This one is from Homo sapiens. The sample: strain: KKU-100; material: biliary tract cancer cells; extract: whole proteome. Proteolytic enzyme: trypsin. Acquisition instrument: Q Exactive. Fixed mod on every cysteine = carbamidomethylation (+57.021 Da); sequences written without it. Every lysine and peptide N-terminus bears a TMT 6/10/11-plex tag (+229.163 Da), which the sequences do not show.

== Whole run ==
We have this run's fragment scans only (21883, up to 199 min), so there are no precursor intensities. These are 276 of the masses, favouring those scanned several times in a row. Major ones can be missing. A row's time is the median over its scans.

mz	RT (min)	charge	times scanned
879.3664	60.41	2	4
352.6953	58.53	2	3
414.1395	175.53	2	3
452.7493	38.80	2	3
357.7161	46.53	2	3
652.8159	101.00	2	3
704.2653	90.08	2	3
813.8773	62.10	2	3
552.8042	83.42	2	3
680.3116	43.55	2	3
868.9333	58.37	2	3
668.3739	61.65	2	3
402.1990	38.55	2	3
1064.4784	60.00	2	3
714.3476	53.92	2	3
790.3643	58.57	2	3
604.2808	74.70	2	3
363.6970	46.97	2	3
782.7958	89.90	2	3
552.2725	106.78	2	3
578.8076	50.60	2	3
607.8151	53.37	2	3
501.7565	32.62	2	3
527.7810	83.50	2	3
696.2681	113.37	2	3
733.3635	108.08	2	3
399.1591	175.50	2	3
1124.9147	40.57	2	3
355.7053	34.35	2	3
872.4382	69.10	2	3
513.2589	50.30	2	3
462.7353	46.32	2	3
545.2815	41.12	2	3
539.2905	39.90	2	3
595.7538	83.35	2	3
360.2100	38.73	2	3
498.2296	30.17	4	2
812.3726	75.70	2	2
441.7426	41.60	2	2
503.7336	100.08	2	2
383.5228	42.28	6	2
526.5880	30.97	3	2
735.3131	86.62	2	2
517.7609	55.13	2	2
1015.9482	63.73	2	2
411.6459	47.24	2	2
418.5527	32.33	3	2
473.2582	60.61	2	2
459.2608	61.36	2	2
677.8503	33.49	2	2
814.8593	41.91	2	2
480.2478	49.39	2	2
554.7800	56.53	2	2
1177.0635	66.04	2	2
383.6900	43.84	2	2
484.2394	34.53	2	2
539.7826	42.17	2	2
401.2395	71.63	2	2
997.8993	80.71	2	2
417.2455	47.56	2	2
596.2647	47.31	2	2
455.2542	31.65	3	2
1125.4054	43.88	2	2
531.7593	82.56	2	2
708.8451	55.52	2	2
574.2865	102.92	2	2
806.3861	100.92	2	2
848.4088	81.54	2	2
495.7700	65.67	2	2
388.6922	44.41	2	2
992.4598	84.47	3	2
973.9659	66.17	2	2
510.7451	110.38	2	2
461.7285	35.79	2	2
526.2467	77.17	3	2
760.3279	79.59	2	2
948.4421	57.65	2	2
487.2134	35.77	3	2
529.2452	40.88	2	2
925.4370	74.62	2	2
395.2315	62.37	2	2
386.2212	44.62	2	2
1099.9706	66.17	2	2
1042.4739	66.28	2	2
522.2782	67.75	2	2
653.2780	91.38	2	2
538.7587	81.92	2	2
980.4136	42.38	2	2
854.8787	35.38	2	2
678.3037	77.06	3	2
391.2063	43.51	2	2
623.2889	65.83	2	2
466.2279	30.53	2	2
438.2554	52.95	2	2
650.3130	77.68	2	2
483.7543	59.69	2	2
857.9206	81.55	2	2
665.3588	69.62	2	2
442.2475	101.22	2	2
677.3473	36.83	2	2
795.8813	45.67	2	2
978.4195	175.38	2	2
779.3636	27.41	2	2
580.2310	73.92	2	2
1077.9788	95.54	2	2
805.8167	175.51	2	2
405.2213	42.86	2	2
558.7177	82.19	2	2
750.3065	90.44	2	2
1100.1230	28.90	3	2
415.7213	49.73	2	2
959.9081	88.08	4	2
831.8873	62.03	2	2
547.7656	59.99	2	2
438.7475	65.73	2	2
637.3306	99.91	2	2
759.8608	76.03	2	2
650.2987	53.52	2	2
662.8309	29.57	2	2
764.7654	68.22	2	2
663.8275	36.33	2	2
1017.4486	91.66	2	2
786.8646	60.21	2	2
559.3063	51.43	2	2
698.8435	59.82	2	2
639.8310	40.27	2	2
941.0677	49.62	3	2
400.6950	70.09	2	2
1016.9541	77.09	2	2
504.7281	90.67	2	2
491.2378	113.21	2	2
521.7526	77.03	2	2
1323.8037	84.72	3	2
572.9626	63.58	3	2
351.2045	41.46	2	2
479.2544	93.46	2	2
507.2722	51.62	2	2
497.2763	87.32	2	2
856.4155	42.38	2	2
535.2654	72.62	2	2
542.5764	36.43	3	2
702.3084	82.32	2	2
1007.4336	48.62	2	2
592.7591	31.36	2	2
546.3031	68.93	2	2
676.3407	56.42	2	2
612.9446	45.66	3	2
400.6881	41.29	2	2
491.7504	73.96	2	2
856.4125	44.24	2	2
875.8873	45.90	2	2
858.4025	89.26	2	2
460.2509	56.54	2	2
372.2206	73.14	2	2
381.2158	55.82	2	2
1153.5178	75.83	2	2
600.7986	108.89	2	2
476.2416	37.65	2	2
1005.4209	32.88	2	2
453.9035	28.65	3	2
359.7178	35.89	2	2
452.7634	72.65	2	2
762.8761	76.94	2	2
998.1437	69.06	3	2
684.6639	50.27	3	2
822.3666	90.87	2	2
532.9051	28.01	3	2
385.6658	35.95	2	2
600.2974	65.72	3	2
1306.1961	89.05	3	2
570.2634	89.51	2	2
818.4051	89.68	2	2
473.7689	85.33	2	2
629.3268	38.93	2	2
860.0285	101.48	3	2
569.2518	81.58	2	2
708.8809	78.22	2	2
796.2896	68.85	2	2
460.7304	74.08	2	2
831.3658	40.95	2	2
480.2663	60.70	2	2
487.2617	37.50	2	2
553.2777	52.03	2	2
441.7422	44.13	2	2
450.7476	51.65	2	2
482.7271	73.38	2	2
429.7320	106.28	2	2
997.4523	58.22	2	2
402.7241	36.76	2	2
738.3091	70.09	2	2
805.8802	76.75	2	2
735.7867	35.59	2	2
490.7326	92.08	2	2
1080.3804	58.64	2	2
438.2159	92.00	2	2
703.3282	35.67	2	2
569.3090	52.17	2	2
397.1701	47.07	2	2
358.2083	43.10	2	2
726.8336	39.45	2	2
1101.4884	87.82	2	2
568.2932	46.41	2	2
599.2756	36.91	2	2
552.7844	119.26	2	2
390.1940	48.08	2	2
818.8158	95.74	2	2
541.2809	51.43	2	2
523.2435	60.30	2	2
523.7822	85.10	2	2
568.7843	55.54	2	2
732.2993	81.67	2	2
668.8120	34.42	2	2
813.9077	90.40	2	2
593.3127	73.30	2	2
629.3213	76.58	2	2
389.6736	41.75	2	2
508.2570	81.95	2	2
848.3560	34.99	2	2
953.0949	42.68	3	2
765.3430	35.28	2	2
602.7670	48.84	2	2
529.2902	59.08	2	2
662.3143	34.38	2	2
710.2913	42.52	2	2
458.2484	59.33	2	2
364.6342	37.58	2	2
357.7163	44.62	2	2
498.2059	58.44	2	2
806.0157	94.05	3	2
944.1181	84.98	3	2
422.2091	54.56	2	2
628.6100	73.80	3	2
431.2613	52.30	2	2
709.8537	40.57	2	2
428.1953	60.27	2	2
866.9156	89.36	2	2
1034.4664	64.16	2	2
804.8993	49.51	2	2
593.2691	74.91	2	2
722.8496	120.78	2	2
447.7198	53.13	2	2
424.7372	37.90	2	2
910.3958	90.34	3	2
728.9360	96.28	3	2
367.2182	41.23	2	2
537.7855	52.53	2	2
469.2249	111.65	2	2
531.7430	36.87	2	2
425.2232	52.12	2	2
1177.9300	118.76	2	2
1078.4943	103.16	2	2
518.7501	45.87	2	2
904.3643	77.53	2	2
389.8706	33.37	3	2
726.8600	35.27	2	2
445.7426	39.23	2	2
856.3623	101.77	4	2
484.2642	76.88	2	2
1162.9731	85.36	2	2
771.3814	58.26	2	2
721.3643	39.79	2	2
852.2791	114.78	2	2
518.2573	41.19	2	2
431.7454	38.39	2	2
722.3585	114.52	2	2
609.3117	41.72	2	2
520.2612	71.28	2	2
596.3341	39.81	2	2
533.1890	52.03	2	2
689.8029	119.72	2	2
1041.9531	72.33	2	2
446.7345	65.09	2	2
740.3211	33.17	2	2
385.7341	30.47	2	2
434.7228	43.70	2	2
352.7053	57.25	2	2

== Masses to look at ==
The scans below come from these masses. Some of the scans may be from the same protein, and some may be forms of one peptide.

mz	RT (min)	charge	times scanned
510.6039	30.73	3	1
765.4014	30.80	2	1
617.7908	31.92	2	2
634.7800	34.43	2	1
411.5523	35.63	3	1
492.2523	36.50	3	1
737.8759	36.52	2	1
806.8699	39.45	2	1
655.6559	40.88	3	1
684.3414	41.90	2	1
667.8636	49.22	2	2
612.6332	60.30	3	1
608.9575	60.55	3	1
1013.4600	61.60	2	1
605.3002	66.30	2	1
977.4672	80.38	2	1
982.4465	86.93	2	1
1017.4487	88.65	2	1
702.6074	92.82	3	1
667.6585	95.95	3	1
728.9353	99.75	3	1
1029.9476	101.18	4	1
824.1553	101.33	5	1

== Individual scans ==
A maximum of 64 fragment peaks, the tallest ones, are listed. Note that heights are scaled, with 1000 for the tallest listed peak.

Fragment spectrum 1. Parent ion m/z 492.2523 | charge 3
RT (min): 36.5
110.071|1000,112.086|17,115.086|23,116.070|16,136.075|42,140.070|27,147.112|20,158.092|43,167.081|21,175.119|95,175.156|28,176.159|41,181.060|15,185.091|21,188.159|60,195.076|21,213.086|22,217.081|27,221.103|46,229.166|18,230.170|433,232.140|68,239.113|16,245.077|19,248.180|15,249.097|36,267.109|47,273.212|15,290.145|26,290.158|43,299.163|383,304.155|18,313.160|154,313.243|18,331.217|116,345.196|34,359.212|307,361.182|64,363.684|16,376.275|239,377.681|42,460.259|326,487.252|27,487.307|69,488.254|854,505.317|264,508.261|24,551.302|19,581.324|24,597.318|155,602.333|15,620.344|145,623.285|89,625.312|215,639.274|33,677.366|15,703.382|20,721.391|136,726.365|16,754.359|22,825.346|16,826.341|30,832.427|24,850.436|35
Ion assignments: 110.071 immonium H, 217.081 int(TD), 230.170 cleaved tag, 239.113 int(EH-28), 245.077 int(DE), 249.097 int(EH-18), 267.109 int(EH), 304.155 b3-18(2+), 313.160 b3(2+), 331.217 a1, 359.212 b1, 376.275 y1, 377.681 b4(2+), 460.259 a2, 487.307 y2-18, 488.254 b2, 505.317 y2, 597.318 a3, 602.333 y3-18, 620.344 y3, 625.312 b3, 703.382 y4-18, 721.391 y4, 726.365 a4, 754.359 b4, 832.427 y5-18, 850.436 y5
Candidates:
1. EEHETDEK	0.99

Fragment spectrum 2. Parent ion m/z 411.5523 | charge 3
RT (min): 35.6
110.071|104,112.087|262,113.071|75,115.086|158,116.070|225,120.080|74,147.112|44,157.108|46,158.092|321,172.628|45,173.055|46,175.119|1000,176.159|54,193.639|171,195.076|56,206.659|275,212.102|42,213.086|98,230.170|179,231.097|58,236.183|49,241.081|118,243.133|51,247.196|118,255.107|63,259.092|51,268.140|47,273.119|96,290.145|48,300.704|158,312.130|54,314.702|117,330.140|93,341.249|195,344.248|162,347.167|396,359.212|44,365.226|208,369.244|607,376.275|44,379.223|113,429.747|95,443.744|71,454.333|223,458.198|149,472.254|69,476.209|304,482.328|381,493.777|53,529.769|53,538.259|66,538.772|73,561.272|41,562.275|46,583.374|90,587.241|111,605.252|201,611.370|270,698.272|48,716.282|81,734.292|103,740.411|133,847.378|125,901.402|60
Ion assignments: 112.087 immonium R-17, 157.108 y1-18, 158.092 y1-17, 173.055 int(GD), 175.119 y1, 193.639 b1(2+), 230.170 cleaved tag, 231.097 int(EE-28), 241.081 int(EE-18), 243.133 int(LE), 259.092 int(EE), 273.119 y2-17, 290.145 y2, 314.702 b3(2+), 330.140 y3-17, 347.167 y3, 379.223 b4(2+), 443.744 b5(2+), 458.198 y4-18, 472.254 b6(2+), 476.209 y4, 482.328 b2-17, 529.769 b7(2+), 587.241 y5-18, 605.252 y5, 611.370 b3-17, 716.282 y6-18, 734.292 y6, 740.411 b4-17, 847.378 y7
Candidates:
1. RLEEEGDR	0.99

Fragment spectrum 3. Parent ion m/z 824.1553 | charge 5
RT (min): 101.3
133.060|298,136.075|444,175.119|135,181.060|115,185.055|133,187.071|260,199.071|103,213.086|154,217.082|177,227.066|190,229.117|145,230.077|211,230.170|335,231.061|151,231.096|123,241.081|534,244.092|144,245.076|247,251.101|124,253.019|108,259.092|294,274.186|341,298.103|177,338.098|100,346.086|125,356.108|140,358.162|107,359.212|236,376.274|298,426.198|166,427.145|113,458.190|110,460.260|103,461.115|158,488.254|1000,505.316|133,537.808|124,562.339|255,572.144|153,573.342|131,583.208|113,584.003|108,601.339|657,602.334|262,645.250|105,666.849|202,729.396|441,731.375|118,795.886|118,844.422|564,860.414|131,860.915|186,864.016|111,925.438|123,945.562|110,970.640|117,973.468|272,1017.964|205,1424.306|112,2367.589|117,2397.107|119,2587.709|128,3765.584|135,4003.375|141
Ion assignments: 136.075 immonium Y, 187.071 int(EG), 217.082 int(DE-28), 227.066 int(DE-18), 229.117 int(VE), 230.170 cleaved tag, 231.061 int(DD), 231.096 int(EE-28), 241.081 int(EE-18), 244.092 int(QD), 245.076 int(DE), 259.092 int(EE), 346.086 int(DDD), 358.162 int(VEE), 359.212 b1, 376.274 y1, 460.260 a2, 461.115 int(DDDD), 488.254 b2, 505.316 y2, 537.808 y8(2+), 562.339 y3, 573.342 a3, 601.339 b3, 602.334 y9(2+), 666.849 y10(2+), 729.396 b4, 731.375 y11(2+), 795.886 y12(2+), 844.422 b5, 860.414 y13(2+), 860.915 y13(2+) 13C, 945.562 y7, 973.468 b6, 1017.964 y16(2+)
Candidates:
1. EEIQDEEDDDDYVEEGEEEEEEEEGGLRGEK	0.99

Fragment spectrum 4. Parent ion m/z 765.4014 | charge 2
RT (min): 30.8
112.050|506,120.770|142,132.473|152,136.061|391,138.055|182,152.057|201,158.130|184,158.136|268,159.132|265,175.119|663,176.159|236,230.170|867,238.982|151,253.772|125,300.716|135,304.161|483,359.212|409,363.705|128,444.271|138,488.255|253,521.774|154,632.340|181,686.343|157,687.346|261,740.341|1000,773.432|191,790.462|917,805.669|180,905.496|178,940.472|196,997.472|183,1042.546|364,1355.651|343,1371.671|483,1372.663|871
Ion assignments: 175.119 y1, 230.170 cleaved tag, 304.161 y2, 359.212 b1, 488.255 b2, 521.774 y6(2+), 740.341 b4, 773.432 y4-17, 790.462 y4, 905.496 y5, 1042.546 y6
Candidates:
1. EEHDKEER	0.99

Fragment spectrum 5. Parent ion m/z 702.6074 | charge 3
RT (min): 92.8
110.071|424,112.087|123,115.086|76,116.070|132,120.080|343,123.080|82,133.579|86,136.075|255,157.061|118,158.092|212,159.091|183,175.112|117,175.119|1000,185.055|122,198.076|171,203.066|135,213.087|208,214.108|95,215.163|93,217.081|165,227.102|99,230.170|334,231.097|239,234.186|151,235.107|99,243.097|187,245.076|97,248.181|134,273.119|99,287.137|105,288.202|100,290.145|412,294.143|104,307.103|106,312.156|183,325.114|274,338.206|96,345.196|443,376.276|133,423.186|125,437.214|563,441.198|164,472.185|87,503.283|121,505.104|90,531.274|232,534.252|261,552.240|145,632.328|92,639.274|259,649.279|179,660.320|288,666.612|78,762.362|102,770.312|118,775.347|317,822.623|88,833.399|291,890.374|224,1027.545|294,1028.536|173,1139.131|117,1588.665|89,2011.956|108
Ion assignments: 112.087 immonium R-17, 120.080 immonium F, 158.092 y1-17, 159.091 immonium W, 175.119 y1, 185.055 int(DS-18), 203.066 int(DS), 217.081 int(ED-28), 230.170 cleaved tag, 245.076 int(ED), 273.119 y2-17, 290.145 y2, 345.196 b1, 437.214 y3, 503.283 a2, 531.274 b2, 552.240 y4, 632.328 a3, 639.274 y5, 660.320 b3, 770.312 y6, 775.347 b4, 890.374 b5
Candidates:
1. DWEDDSDEDMSN(deam)FDR	0.99

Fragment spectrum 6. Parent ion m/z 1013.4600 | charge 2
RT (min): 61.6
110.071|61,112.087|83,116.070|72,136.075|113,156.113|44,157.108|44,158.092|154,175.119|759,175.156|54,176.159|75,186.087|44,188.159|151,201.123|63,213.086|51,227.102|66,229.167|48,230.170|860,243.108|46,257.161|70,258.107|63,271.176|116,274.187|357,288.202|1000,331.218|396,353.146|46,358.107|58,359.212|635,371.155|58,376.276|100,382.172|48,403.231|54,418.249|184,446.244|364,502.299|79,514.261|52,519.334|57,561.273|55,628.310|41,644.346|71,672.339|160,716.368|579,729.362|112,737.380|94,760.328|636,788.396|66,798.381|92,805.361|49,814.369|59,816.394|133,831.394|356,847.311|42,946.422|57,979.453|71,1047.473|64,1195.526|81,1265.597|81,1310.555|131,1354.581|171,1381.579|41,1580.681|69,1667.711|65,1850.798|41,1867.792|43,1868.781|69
Ion assignments: 112.087 immonium R-17, 136.075 immonium Y, 157.108 y1-18, 158.092 y1-17, 175.119 y1, 186.087 int(AN), 227.102 int(PE), 230.170 cleaved tag, 243.108 int(NQ), 257.161 y2-17, 258.107 int(QE), 274.187 y2, 331.218 a1, 359.212 b1, 371.155 int(SPEG), 403.231 y3, 418.249 a2, 446.244 b2, 514.261 y4-17, 628.310 y5-17, 644.346 a4, 672.339 b4, 716.368 y6, 729.362 b5, 788.396 a6, 798.381 b6-18, 814.369 y7-17, 816.394 b6, 831.394 y7, 946.422 y8, 979.453 b7, 1047.473 y9, 1195.526 b9, 1310.555 b10, 1354.581 y12, 1580.681 y14, 1667.711 y15
Candidates:
1. ESPEGSYTDDANQEVR	0.99

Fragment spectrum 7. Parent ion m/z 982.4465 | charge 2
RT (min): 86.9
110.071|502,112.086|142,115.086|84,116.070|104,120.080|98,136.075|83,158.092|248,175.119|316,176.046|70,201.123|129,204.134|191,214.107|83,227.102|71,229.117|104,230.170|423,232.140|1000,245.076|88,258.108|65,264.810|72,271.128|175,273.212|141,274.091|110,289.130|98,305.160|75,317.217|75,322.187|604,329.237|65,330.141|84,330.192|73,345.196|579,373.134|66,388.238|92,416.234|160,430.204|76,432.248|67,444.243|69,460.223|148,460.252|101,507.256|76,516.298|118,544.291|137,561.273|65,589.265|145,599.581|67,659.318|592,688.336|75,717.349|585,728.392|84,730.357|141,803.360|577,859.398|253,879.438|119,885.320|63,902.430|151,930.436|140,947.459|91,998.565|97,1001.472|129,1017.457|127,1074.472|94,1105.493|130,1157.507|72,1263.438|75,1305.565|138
Ion assignments: 112.086 immonium R-17, 158.092 y1-17, 175.119 y1, 201.123 int(LD-28), 229.117 int(LD), 230.170 cleaved tag, 232.140 y2, 258.108 int(GAE), 330.141 y3-17, 345.196 b1, 373.134 int(DGAE), 388.238 a2, 416.234 b2, 460.252 y4, 516.298 a3, 544.291 b3, 659.318 b4, 717.349 y7, 730.357 b5, 859.398 b6, 930.436 b7, 1001.472 b8, 1105.493 y11, 1305.565 y13
Candidates:
1. DAQDAEAAMDGAELDGR	0.99

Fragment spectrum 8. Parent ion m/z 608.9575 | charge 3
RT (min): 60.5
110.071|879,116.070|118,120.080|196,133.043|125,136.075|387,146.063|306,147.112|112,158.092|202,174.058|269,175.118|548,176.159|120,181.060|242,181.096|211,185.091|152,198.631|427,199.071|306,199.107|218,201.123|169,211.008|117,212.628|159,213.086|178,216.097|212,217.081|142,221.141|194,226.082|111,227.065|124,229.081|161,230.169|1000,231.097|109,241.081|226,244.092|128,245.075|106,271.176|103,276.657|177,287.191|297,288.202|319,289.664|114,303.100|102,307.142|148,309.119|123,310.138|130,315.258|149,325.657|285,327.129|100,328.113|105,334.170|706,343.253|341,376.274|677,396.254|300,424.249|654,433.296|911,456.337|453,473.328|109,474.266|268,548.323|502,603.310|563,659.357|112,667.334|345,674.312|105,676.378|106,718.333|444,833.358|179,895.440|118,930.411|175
Ion assignments: 110.071 immonium H, 158.092 y1-17, 175.118 y1, 212.628 b2(2+), 230.169 cleaved tag, 271.176 y2-17, 276.657 b3(2+), 287.191 b1, 288.202 y2, 325.657 b4-17(2+), 328.113 int(DPD), 334.170 b4(2+), 396.254 a2, 424.249 b2, 474.266 y4, 603.310 y5, 667.334 b4, 718.333 y6, 833.358 y7, 895.440 b6, 930.411 y8
Candidates:
1. GHQDLDPDN(deam)EGELR	0.99

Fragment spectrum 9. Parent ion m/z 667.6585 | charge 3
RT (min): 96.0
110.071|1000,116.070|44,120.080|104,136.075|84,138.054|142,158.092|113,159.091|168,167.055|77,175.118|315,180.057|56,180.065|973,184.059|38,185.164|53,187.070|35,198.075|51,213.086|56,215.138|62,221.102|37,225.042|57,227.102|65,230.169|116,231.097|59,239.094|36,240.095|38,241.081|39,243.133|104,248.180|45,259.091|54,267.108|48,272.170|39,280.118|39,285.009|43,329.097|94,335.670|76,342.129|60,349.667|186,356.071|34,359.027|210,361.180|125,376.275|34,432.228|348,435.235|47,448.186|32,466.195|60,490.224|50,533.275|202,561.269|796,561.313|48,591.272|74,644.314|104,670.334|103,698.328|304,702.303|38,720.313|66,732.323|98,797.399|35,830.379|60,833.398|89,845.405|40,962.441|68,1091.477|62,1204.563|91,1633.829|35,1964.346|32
Ion assignments: 110.071 immonium H, 158.092 y1-17, 175.118 y1, 187.070 int(EG), 213.086 int(ET-18), 215.138 int(LE-28), 230.169 cleaved tag, 231.097 int(ET), 241.081 int(EE-18), 243.133 int(LE), 259.091 int(EE), 267.108 int(EH), 349.667 b4(2+), 361.180 y3, 432.228 b2, 490.224 y4, 533.275 a3, 561.269 b3, 591.272 y5, 670.334 a4, 698.328 b4, 702.303 y6-18, 720.313 y6, 797.399 b5, 833.398 y7, 962.441 y8, 1091.477 y9, 1204.563 y10
Candidates:
1. SDEHVLEELETEGER	0.99

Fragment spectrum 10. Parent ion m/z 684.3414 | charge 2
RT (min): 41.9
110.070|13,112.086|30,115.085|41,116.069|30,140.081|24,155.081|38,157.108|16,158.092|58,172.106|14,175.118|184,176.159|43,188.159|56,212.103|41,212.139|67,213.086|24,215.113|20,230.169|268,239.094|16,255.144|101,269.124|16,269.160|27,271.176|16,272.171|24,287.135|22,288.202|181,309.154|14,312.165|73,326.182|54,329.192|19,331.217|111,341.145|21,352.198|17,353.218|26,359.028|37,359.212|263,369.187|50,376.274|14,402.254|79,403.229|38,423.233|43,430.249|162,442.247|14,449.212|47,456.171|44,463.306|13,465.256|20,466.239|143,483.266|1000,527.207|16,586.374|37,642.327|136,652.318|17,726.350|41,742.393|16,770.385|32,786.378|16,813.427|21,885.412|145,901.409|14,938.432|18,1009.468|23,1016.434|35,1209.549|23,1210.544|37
Ion assignments: 112.086 immonium R-17, 155.081 int(PG), 157.108 y1-18, 158.092 y1-17, 175.118 y1, 212.103 int(PGG), 213.086 int(PD), 230.169 cleaved tag, 255.144 y2-17, 272.171 y2, 309.154 int(PGGP), 312.165 y3-17, 329.192 y3, 331.217 a1, 341.145 int(PDQ), 359.212 b1, 369.187 y4-17, 402.254 a2, 430.249 b2, 456.171 int(PDQD), 466.239 y5-17, 483.266 y5, 642.327 b4, 726.350 y7, 742.393 a5, 770.385 b5, 885.412 b6, 938.432 y9, 1009.468 y10
Candidates:
1. EAPDQDPGGPR	0.99

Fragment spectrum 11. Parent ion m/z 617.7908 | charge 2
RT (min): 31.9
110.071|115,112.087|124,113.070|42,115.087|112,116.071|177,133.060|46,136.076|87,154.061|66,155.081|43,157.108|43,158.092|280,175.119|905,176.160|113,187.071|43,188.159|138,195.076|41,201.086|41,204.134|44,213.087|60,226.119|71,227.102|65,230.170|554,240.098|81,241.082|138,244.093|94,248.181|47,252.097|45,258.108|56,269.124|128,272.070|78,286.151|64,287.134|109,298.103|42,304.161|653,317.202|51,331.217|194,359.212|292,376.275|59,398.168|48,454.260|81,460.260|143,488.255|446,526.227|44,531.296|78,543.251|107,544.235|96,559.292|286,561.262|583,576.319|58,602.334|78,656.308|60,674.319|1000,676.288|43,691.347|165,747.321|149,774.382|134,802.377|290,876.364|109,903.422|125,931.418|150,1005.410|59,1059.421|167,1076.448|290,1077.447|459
Ion assignments: 112.087 immonium R-17, 157.108 y1-18, 158.092 y1-17, 175.119 y1, 187.071 int(AD), 201.086 int(EA), 230.170 cleaved tag, 240.098 int(QE-18), 244.093 int(DQ), 258.108 int(QE), 286.151 y2-18, 287.134 y2-17, 304.161 y2, 331.217 a1, 359.212 b1, 460.260 a2, 488.255 b2, 531.296 a3, 543.251 y4-18, 544.235 y4-17, 559.292 b3, 561.262 y4, 656.308 b4-18, 674.319 b4, 676.288 y5, 747.321 y6, 774.382 a5, 802.377 b5, 876.364 y7, 903.422 a6, 931.418 b6
Candidates:
1. EEADQEER	0.99

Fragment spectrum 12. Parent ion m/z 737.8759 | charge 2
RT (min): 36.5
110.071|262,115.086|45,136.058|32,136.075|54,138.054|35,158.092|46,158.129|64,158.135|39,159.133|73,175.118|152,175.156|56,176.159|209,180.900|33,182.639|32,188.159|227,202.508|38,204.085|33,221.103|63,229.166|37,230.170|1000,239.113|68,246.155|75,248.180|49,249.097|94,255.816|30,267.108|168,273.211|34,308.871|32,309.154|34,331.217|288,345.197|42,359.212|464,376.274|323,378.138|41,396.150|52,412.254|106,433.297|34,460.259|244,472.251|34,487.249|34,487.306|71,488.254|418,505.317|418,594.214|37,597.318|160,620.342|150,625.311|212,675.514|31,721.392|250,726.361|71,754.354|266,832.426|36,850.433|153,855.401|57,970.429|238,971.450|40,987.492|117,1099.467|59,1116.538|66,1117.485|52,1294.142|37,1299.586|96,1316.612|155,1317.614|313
The same neutral mass as scan 1, at another charge and at about the same time. The peaks in common include that scan's b2, b3, b4, y1, y2, y3, y4 and y5.
Ion assignments: 110.071 immonium H, 230.170 cleaved tag, 239.113 int(EH-28), 249.097 int(EH-18), 267.108 int(EH), 331.217 a1, 359.212 b1, 376.274 y1, 378.138 int(EHE-18), 396.150 int(EHE), 460.259 a2, 487.306 y2-18, 488.254 b2, 505.317 y2, 597.318 a3, 620.342 y3, 625.311 b3, 721.392 y4, 726.361 a4, 754.354 b4, 832.426 y5-18, 850.433 y5, 855.401 b5, 970.429 b6, 987.492 y6, 1099.467 b7, 1116.538 y7
Candidates:
1. EEHETDEK	0.99

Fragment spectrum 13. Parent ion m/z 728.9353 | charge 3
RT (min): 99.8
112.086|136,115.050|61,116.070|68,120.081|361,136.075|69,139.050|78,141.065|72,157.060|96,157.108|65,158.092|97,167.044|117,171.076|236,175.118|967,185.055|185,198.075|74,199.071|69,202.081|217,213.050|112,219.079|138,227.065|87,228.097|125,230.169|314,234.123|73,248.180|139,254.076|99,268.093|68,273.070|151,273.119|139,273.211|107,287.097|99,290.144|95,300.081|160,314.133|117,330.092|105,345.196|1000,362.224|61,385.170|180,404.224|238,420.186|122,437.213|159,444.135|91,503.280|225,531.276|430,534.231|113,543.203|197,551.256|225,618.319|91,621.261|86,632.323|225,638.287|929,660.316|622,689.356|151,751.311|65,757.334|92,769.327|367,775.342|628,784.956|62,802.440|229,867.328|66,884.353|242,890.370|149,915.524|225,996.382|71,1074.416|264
Against scan 5, this peptide measures about 78.98 Da heavier. Shared peaks include scan 5's b1, b2, b3, b4, b5, y1, y2 and y3.
Ion assignments: 112.086 immonium R-17, 120.081 immonium F, 157.108 y1-18, 158.092 y1-17, 175.118 y1, 202.081 int(SN), 219.079 int(MS), 230.169 cleaved tag, 273.119 y2-17, 290.144 y2, 345.196 b1, 385.170 y6(2+), 420.186 y3-17, 437.213 y3, 503.280 a2, 531.276 b2, 534.231 y4-17, 551.256 y4, 621.261 y5-17, 632.323 a3, 638.287 y5, 660.316 b3, 751.311 y6-18, 757.334 b4-18, 769.327 y6, 775.342 b4, 867.328 y7-17, 884.353 y7, 890.370 b5, 1074.416 b7-98
Candidates:
1. DWEDDS(ph)DEDMSNFDR	0.99

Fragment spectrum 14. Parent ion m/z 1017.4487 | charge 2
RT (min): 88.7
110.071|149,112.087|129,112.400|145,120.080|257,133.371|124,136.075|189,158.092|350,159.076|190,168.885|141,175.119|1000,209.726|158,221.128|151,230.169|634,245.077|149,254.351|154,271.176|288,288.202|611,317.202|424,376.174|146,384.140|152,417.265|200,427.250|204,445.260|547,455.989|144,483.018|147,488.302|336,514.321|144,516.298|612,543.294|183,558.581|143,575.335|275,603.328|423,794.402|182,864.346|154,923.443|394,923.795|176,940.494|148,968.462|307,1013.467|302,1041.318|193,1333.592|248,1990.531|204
Ion assignments: 112.087 immonium R-17, 120.080 immonium F, 158.092 y1-17, 159.076 int(AS), 175.119 y1, 230.169 cleaved tag, 245.077 int(ED), 271.176 y2-17, 288.202 y2, 317.202 b1, 417.265 a2, 427.250 b2-18, 445.260 b2, 488.302 a3, 516.298 b3, 575.335 a4, 603.328 b4, 794.402 y6, 923.443 y7, 968.462 p-98(2+), 1013.467 b8-98, 1333.592 y11-98
Candidates:
1. SQASPS(ph)EDEETFELR	0.99

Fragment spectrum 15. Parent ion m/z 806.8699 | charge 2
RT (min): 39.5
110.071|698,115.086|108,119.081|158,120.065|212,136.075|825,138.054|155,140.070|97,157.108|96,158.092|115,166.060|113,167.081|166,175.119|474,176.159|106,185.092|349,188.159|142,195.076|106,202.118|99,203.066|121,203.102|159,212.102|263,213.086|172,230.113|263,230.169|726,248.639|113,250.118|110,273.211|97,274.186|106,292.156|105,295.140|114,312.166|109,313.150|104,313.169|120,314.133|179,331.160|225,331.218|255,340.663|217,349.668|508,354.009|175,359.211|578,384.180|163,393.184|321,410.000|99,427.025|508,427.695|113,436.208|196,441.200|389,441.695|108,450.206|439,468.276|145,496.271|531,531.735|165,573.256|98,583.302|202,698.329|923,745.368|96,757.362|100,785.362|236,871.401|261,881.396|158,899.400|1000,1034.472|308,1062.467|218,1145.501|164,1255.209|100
Ion assignments: 110.071 immonium H, 120.065 y1, 136.075 immonium Y, 202.118 int(TQ-28), 203.066 int(SD), 203.102 y2-18, 212.102 int(TQ-18), 230.113 int(TQ), 230.169 cleaved tag, 331.160 y3-18, 331.218 a1, 359.211 b1, 441.200 b6-18(2+), 441.695 b6-17(2+), 450.206 b6(2+), 468.276 a2, 496.271 b2, 531.735 b7(2+), 573.256 b8-18(2+), 583.302 b3, 698.329 b4, 757.362 a5, 785.362 b5, 881.396 b6-18, 899.400 b6, 1034.472 a7, 1062.467 b7, 1145.501 b8-18
Candidates:
1. EHSDSNYTTQTT	0.99

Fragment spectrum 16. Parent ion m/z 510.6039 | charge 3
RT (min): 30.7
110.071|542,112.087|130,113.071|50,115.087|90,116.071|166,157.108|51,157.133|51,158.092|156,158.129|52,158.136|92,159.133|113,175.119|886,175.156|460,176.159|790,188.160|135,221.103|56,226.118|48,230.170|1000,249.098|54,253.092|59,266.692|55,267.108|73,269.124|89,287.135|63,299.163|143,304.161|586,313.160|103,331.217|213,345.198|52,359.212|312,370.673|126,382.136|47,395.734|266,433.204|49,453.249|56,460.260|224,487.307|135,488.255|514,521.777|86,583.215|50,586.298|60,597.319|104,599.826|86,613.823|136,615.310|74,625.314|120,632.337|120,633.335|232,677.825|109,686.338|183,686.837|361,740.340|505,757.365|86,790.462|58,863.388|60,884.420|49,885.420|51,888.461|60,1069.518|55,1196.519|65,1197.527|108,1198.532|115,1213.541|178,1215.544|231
Same neutral mass as scan 4, at another charge and at about the same time. The peaks in common include scan 4's b1, b2, b4, y1, y2, y4 and y6(2+).
Ion assignments: 110.071 immonium H, 112.087 immonium R-17, 157.108 y1-18, 158.092 y1-17, 175.119 y1, 230.170 cleaved tag, 249.098 int(EH-18), 253.092 int(HD), 267.108 int(EH), 287.135 y2-17, 304.161 y2, 313.160 b3(2+), 331.217 a1, 359.212 b1, 370.673 b4(2+), 382.136 int(EHD), 395.734 y4(2+), 433.204 y3, 453.249 y5(2+), 460.260 a2, 487.307 int(KE), 488.255 b2, 521.777 y6(2+), 586.298 y7(2+), 597.319 a3, 613.823 b6(2+), 625.314 b3, 740.340 b4, 790.462 y4, 888.461 y5-17
Candidates:
1. EEHDKEER	0.99

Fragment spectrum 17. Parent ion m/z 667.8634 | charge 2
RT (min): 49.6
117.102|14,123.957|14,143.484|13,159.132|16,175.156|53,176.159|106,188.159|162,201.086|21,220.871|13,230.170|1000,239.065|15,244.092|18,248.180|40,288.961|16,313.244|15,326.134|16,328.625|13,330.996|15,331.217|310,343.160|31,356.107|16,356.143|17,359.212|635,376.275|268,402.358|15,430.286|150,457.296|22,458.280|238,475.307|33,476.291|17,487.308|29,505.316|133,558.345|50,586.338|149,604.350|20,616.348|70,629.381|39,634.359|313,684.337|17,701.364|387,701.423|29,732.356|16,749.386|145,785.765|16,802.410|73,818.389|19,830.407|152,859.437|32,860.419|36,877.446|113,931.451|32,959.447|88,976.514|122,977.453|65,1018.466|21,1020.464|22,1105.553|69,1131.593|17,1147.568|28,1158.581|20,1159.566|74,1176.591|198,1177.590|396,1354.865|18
Ion assignments: 230.170 cleaved tag, 244.092 int(QD), 331.217 a1, 343.160 int(VQD), 359.212 b1, 376.275 y1, 430.286 a2, 458.280 b2, 487.308 y2-18, 505.316 y2, 558.345 a3, 586.338 b3, 616.348 y3-18, 634.359 y3, 684.337 b4-17, 701.364 b4, 732.356 y4-17, 749.386 y4, 802.410 a5, 830.407 b5, 859.437 y5-18, 860.419 y5-17, 877.446 y5, 931.451 a6, 959.447 b6, 976.514 y6
Candidates:
1. EVQDEEK	0.99

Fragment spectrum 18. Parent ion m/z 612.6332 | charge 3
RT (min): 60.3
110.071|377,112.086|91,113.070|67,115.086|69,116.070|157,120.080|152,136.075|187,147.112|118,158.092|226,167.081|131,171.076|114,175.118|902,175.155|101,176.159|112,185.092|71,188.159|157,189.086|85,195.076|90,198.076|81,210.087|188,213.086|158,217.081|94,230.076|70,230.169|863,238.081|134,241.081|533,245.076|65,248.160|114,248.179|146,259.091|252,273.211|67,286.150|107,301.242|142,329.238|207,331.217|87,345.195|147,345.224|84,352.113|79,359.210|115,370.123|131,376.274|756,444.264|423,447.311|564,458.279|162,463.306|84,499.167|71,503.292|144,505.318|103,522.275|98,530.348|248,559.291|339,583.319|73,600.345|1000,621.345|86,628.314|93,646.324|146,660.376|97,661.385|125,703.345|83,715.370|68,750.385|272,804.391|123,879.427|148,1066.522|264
Ion assignments: 112.086 immonium R-17, 158.092 y1-17, 175.118 y1, 230.169 cleaved tag, 286.150 y2-17, 301.242 a1, 329.238 b1, 444.264 b2, 503.292 y4, 559.291 b3, 583.319 y5-17, 600.345 y5, 628.314 b4-18, 646.324 b4, 715.370 y6, 804.391 b6
Candidates:
1. VN(deam)N(deam)STGTSEDPSLQR	0.99

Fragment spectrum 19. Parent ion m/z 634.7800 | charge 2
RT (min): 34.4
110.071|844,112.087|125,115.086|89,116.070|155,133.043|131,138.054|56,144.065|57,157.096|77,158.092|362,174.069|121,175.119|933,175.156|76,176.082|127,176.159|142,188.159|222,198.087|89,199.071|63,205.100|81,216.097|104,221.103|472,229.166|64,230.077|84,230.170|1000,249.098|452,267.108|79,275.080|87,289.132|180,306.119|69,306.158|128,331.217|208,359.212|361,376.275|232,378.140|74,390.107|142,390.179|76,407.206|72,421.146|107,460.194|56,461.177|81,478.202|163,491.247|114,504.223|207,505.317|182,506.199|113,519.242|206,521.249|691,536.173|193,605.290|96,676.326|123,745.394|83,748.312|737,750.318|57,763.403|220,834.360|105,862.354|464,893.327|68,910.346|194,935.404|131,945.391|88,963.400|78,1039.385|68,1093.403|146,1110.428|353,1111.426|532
Ion assignments: 112.087 immonium R-17, 133.043 immonium C(cam), 158.092 y1-17, 175.119 y1, 198.087 int(NT-18), 216.097 int(NT), 230.077 int(ND), 230.170 cleaved tag, 275.080 int(CN), 289.132 y2-17, 306.158 y2, 331.217 a1, 359.212 b1, 390.107 int(CND), 390.179 y3-17, 407.206 y3, 491.247 a2, 504.223 y4-17, 519.242 b2, 521.249 y4, 605.290 a3, 748.312 b4, 750.318 y6, 834.360 a5, 862.354 b5, 893.327 y7-17, 910.346 y7, 935.404 a6, 945.391 b6-18, 963.400 b6
Candidates:
1. ECNDNTMR	0.99

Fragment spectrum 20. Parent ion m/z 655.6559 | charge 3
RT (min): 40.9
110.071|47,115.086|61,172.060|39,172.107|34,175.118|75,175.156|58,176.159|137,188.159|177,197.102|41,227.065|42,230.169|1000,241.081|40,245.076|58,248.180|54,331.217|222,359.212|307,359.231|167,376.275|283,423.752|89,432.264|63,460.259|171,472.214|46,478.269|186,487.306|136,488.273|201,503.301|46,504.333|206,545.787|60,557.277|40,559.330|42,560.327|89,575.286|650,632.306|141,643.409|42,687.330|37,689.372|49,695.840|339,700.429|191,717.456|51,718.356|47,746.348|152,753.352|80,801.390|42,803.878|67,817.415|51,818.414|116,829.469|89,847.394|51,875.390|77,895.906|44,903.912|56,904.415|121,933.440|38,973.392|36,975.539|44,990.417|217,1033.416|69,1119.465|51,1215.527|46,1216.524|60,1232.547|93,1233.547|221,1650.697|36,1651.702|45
Ion assignments: 227.065 int(ED-18), 230.169 cleaved tag, 245.076 int(ED), 331.217 a1, 359.212 b1, 359.231 y4(2+), 376.275 y1, 423.752 y5(2+), 432.264 a2, 460.259 b2, 472.214 int(EEGR), 487.306 y2-17, 488.273 y6(2+), 504.333 y2, 545.787 y7(2+), 557.277 b3-18, 575.286 b3, 632.306 b4, 643.409 y3-17, 687.330 y10-17(2+), 695.840 y10(2+), 700.429 y4-17, 717.456 y4, 718.356 a5, 746.348 b5, 753.352 y11(2+), 803.878 y12(2+), 829.469 y5-17, 847.394 a6, 875.390 b6, 973.392 b7-17, 975.539 y6, 990.417 b7, 1119.465 b8
Candidates:
1. ETN(deam)GNEDEEGRQK	0.99

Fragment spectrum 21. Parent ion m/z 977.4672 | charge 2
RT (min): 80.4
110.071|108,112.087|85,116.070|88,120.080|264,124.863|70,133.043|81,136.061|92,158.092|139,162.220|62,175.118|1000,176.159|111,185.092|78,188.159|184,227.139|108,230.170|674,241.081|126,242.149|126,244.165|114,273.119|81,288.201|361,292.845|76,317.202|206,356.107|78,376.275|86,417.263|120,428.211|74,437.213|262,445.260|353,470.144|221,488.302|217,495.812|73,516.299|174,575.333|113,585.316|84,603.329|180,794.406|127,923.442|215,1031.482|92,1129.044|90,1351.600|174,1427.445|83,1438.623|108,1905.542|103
Compared with scan 14, this peptide measures about 79.96 Da lighter. Recurring here: scan 14's b1, b2, b3, b4, y1, y2, y6 and y7.
Ion assignments: 112.087 immonium R-17, 120.080 immonium F, 158.092 y1-17, 175.118 y1, 185.092 int(SP), 230.170 cleaved tag, 288.201 y2, 317.202 b1, 417.263 a2, 445.260 b2, 488.302 a3, 516.299 b3, 575.333 a4, 585.316 b4-18, 603.329 b4, 794.406 y6, 923.442 y7, 1031.482 b8, 1351.600 y11, 1438.623 y12
Candidates:
1. SQASPSEDEETFELR	0.99

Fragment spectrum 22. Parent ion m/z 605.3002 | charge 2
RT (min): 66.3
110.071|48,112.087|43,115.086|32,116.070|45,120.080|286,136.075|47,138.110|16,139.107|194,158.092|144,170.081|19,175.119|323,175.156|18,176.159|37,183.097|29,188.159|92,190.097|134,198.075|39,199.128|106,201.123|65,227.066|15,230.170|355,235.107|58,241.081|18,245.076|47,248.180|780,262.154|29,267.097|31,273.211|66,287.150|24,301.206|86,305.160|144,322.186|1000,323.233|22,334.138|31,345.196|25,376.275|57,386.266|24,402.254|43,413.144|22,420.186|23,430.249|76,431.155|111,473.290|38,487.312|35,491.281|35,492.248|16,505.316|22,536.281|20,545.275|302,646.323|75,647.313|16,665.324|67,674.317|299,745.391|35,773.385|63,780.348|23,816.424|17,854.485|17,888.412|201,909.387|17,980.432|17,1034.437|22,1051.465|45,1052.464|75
Ion assignments: 112.087 immonium R-17, 120.080 immonium F, 158.092 y1-17, 175.119 y1, 227.066 int(ED-18), 230.170 cleaved tag, 245.076 int(ED), 273.211 a1, 301.206 b1, 305.160 y2-17, 322.186 y2, 402.254 a2, 420.186 y3-17, 430.249 b2, 536.281 y4, 545.275 b3, 646.323 a4, 647.313 y5-18, 665.324 y5, 674.317 b4, 745.391 a5, 773.385 b5, 780.348 y6, 888.412 b6, 909.387 y7
Candidates:
1. AEDEVDFR	0.99

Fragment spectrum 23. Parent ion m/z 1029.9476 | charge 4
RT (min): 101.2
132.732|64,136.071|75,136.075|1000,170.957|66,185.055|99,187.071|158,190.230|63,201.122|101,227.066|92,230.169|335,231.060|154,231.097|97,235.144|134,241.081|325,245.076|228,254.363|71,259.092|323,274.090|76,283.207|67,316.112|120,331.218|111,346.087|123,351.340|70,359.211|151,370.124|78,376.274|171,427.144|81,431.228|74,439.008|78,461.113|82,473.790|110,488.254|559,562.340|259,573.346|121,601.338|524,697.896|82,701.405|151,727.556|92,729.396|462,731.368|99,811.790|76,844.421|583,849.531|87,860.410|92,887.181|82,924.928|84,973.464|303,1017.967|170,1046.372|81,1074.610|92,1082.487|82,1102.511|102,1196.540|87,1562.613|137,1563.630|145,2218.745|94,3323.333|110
Same neutral mass as scan 3, in a different charge state and at about the same time. The peaks in common include scan 3's b4, b5, b6, y1, y3, y11(2+), y13(2+) and y16(2+).
Ion assignments: 136.075 immonium Y, 187.071 int(EG), 227.066 int(DE-18), 230.169 cleaved tag, 231.060 int(DD), 231.097 int(EE-28), 241.081 int(EE-18), 245.076 int(DE), 259.092 int(EE), 316.112 int(EEG), 331.218 a1, 346.087 int(DDD), 359.211 b1, 376.274 y1, 461.113 int(DDDD), 488.254 b2, 562.340 y3, 573.346 a3, 601.338 b3, 701.405 y4-17, 729.396 b4, 731.368 y11(2+), 844.421 b5, 860.410 y13(2+), 924.928 y14(2+), 973.464 b6, 1017.967 y16(2+), 1074.610 y8, 1082.487 y17(2+), 1102.511 b7, 1196.540 y19(2+), 1562.613 b11, 1563.630 y25-18(2+)
Candidates:
1. EEIQDEEDDDDYVEEGEEEEEEEEGGLRGEK	0.99

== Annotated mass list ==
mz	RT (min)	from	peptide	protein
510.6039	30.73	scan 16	EEHDKEER	EPN1
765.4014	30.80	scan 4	EEHDKEER	EPN1
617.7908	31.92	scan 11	EEADQEER	a variant or close relative of EPN1
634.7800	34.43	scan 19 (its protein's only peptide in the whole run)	ECNDNTMR	ANO10 (rests on one peptide)
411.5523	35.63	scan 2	RLEEEGDR	CUL4A
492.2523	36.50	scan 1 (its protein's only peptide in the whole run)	EEHETDEK	U2SURP (rests on one peptide)
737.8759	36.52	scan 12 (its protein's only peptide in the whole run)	EEHETDEK	U2SURP (rests on one peptide)
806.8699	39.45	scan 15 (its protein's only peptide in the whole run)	EHSDSNYTTQTT	SECISBP2L (rests on one peptide)
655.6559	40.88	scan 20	ETN(deam)GNEDEEGRQK	DDX23
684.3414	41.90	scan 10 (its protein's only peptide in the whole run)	EAPDQDPGGPR	DUS2 (rests on one peptide)
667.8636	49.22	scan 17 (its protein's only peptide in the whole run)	EVQDEEK	NQO1 (rests on one peptide)
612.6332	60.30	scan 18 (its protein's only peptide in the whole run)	VN(deam)N(deam)STGTSEDPSLQR	BAIAP2L1 (rests on one peptide)
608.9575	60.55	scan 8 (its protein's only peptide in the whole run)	GHQDLDPDN(deam)EGELR	SLC39A10 (rests on one peptide)
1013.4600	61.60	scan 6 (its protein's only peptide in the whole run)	ESPEGSYTDDANQEVR	FNBP1L (rests on one peptide)
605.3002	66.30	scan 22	AEDEVDFR	AKAP13
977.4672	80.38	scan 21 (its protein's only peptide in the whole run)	SQASPSEDEETFELR	TNFAIP1 (rests on one peptide)
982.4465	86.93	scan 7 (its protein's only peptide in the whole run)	DAQDAEAAMDGAELDGR	SRSF8 (rests on one peptide)
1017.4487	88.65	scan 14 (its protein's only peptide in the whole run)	SQASPS(ph)EDEETFELR	TNFAIP1 (rests on one peptide)
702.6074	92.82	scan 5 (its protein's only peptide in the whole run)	DWEDDSDEDMSN(deam)FDR	PTGES3 (rests on one peptide)
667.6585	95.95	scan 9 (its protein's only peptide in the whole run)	SDEHVLEELETEGER	RBM41 (rests on one peptide)
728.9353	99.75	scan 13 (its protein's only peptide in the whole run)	DWEDDS(ph)DEDMSNFDR	PTGES3 (rests on one peptide)
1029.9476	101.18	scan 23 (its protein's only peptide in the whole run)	EEIQDEEDDDDYVEEGEEEEEEEEGGLRGEK	ANP32E (rests on one peptide)
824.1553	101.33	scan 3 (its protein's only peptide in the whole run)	EEIQDEEDDDDYVEEGEEEEEEEEGGLRGEK	ANP32E (rests on one peptide)

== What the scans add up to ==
- Scans 4, 11 and 16: 2 peptides of Epsin-1 (EPN1, Q9Y6I3) or of its close relatives.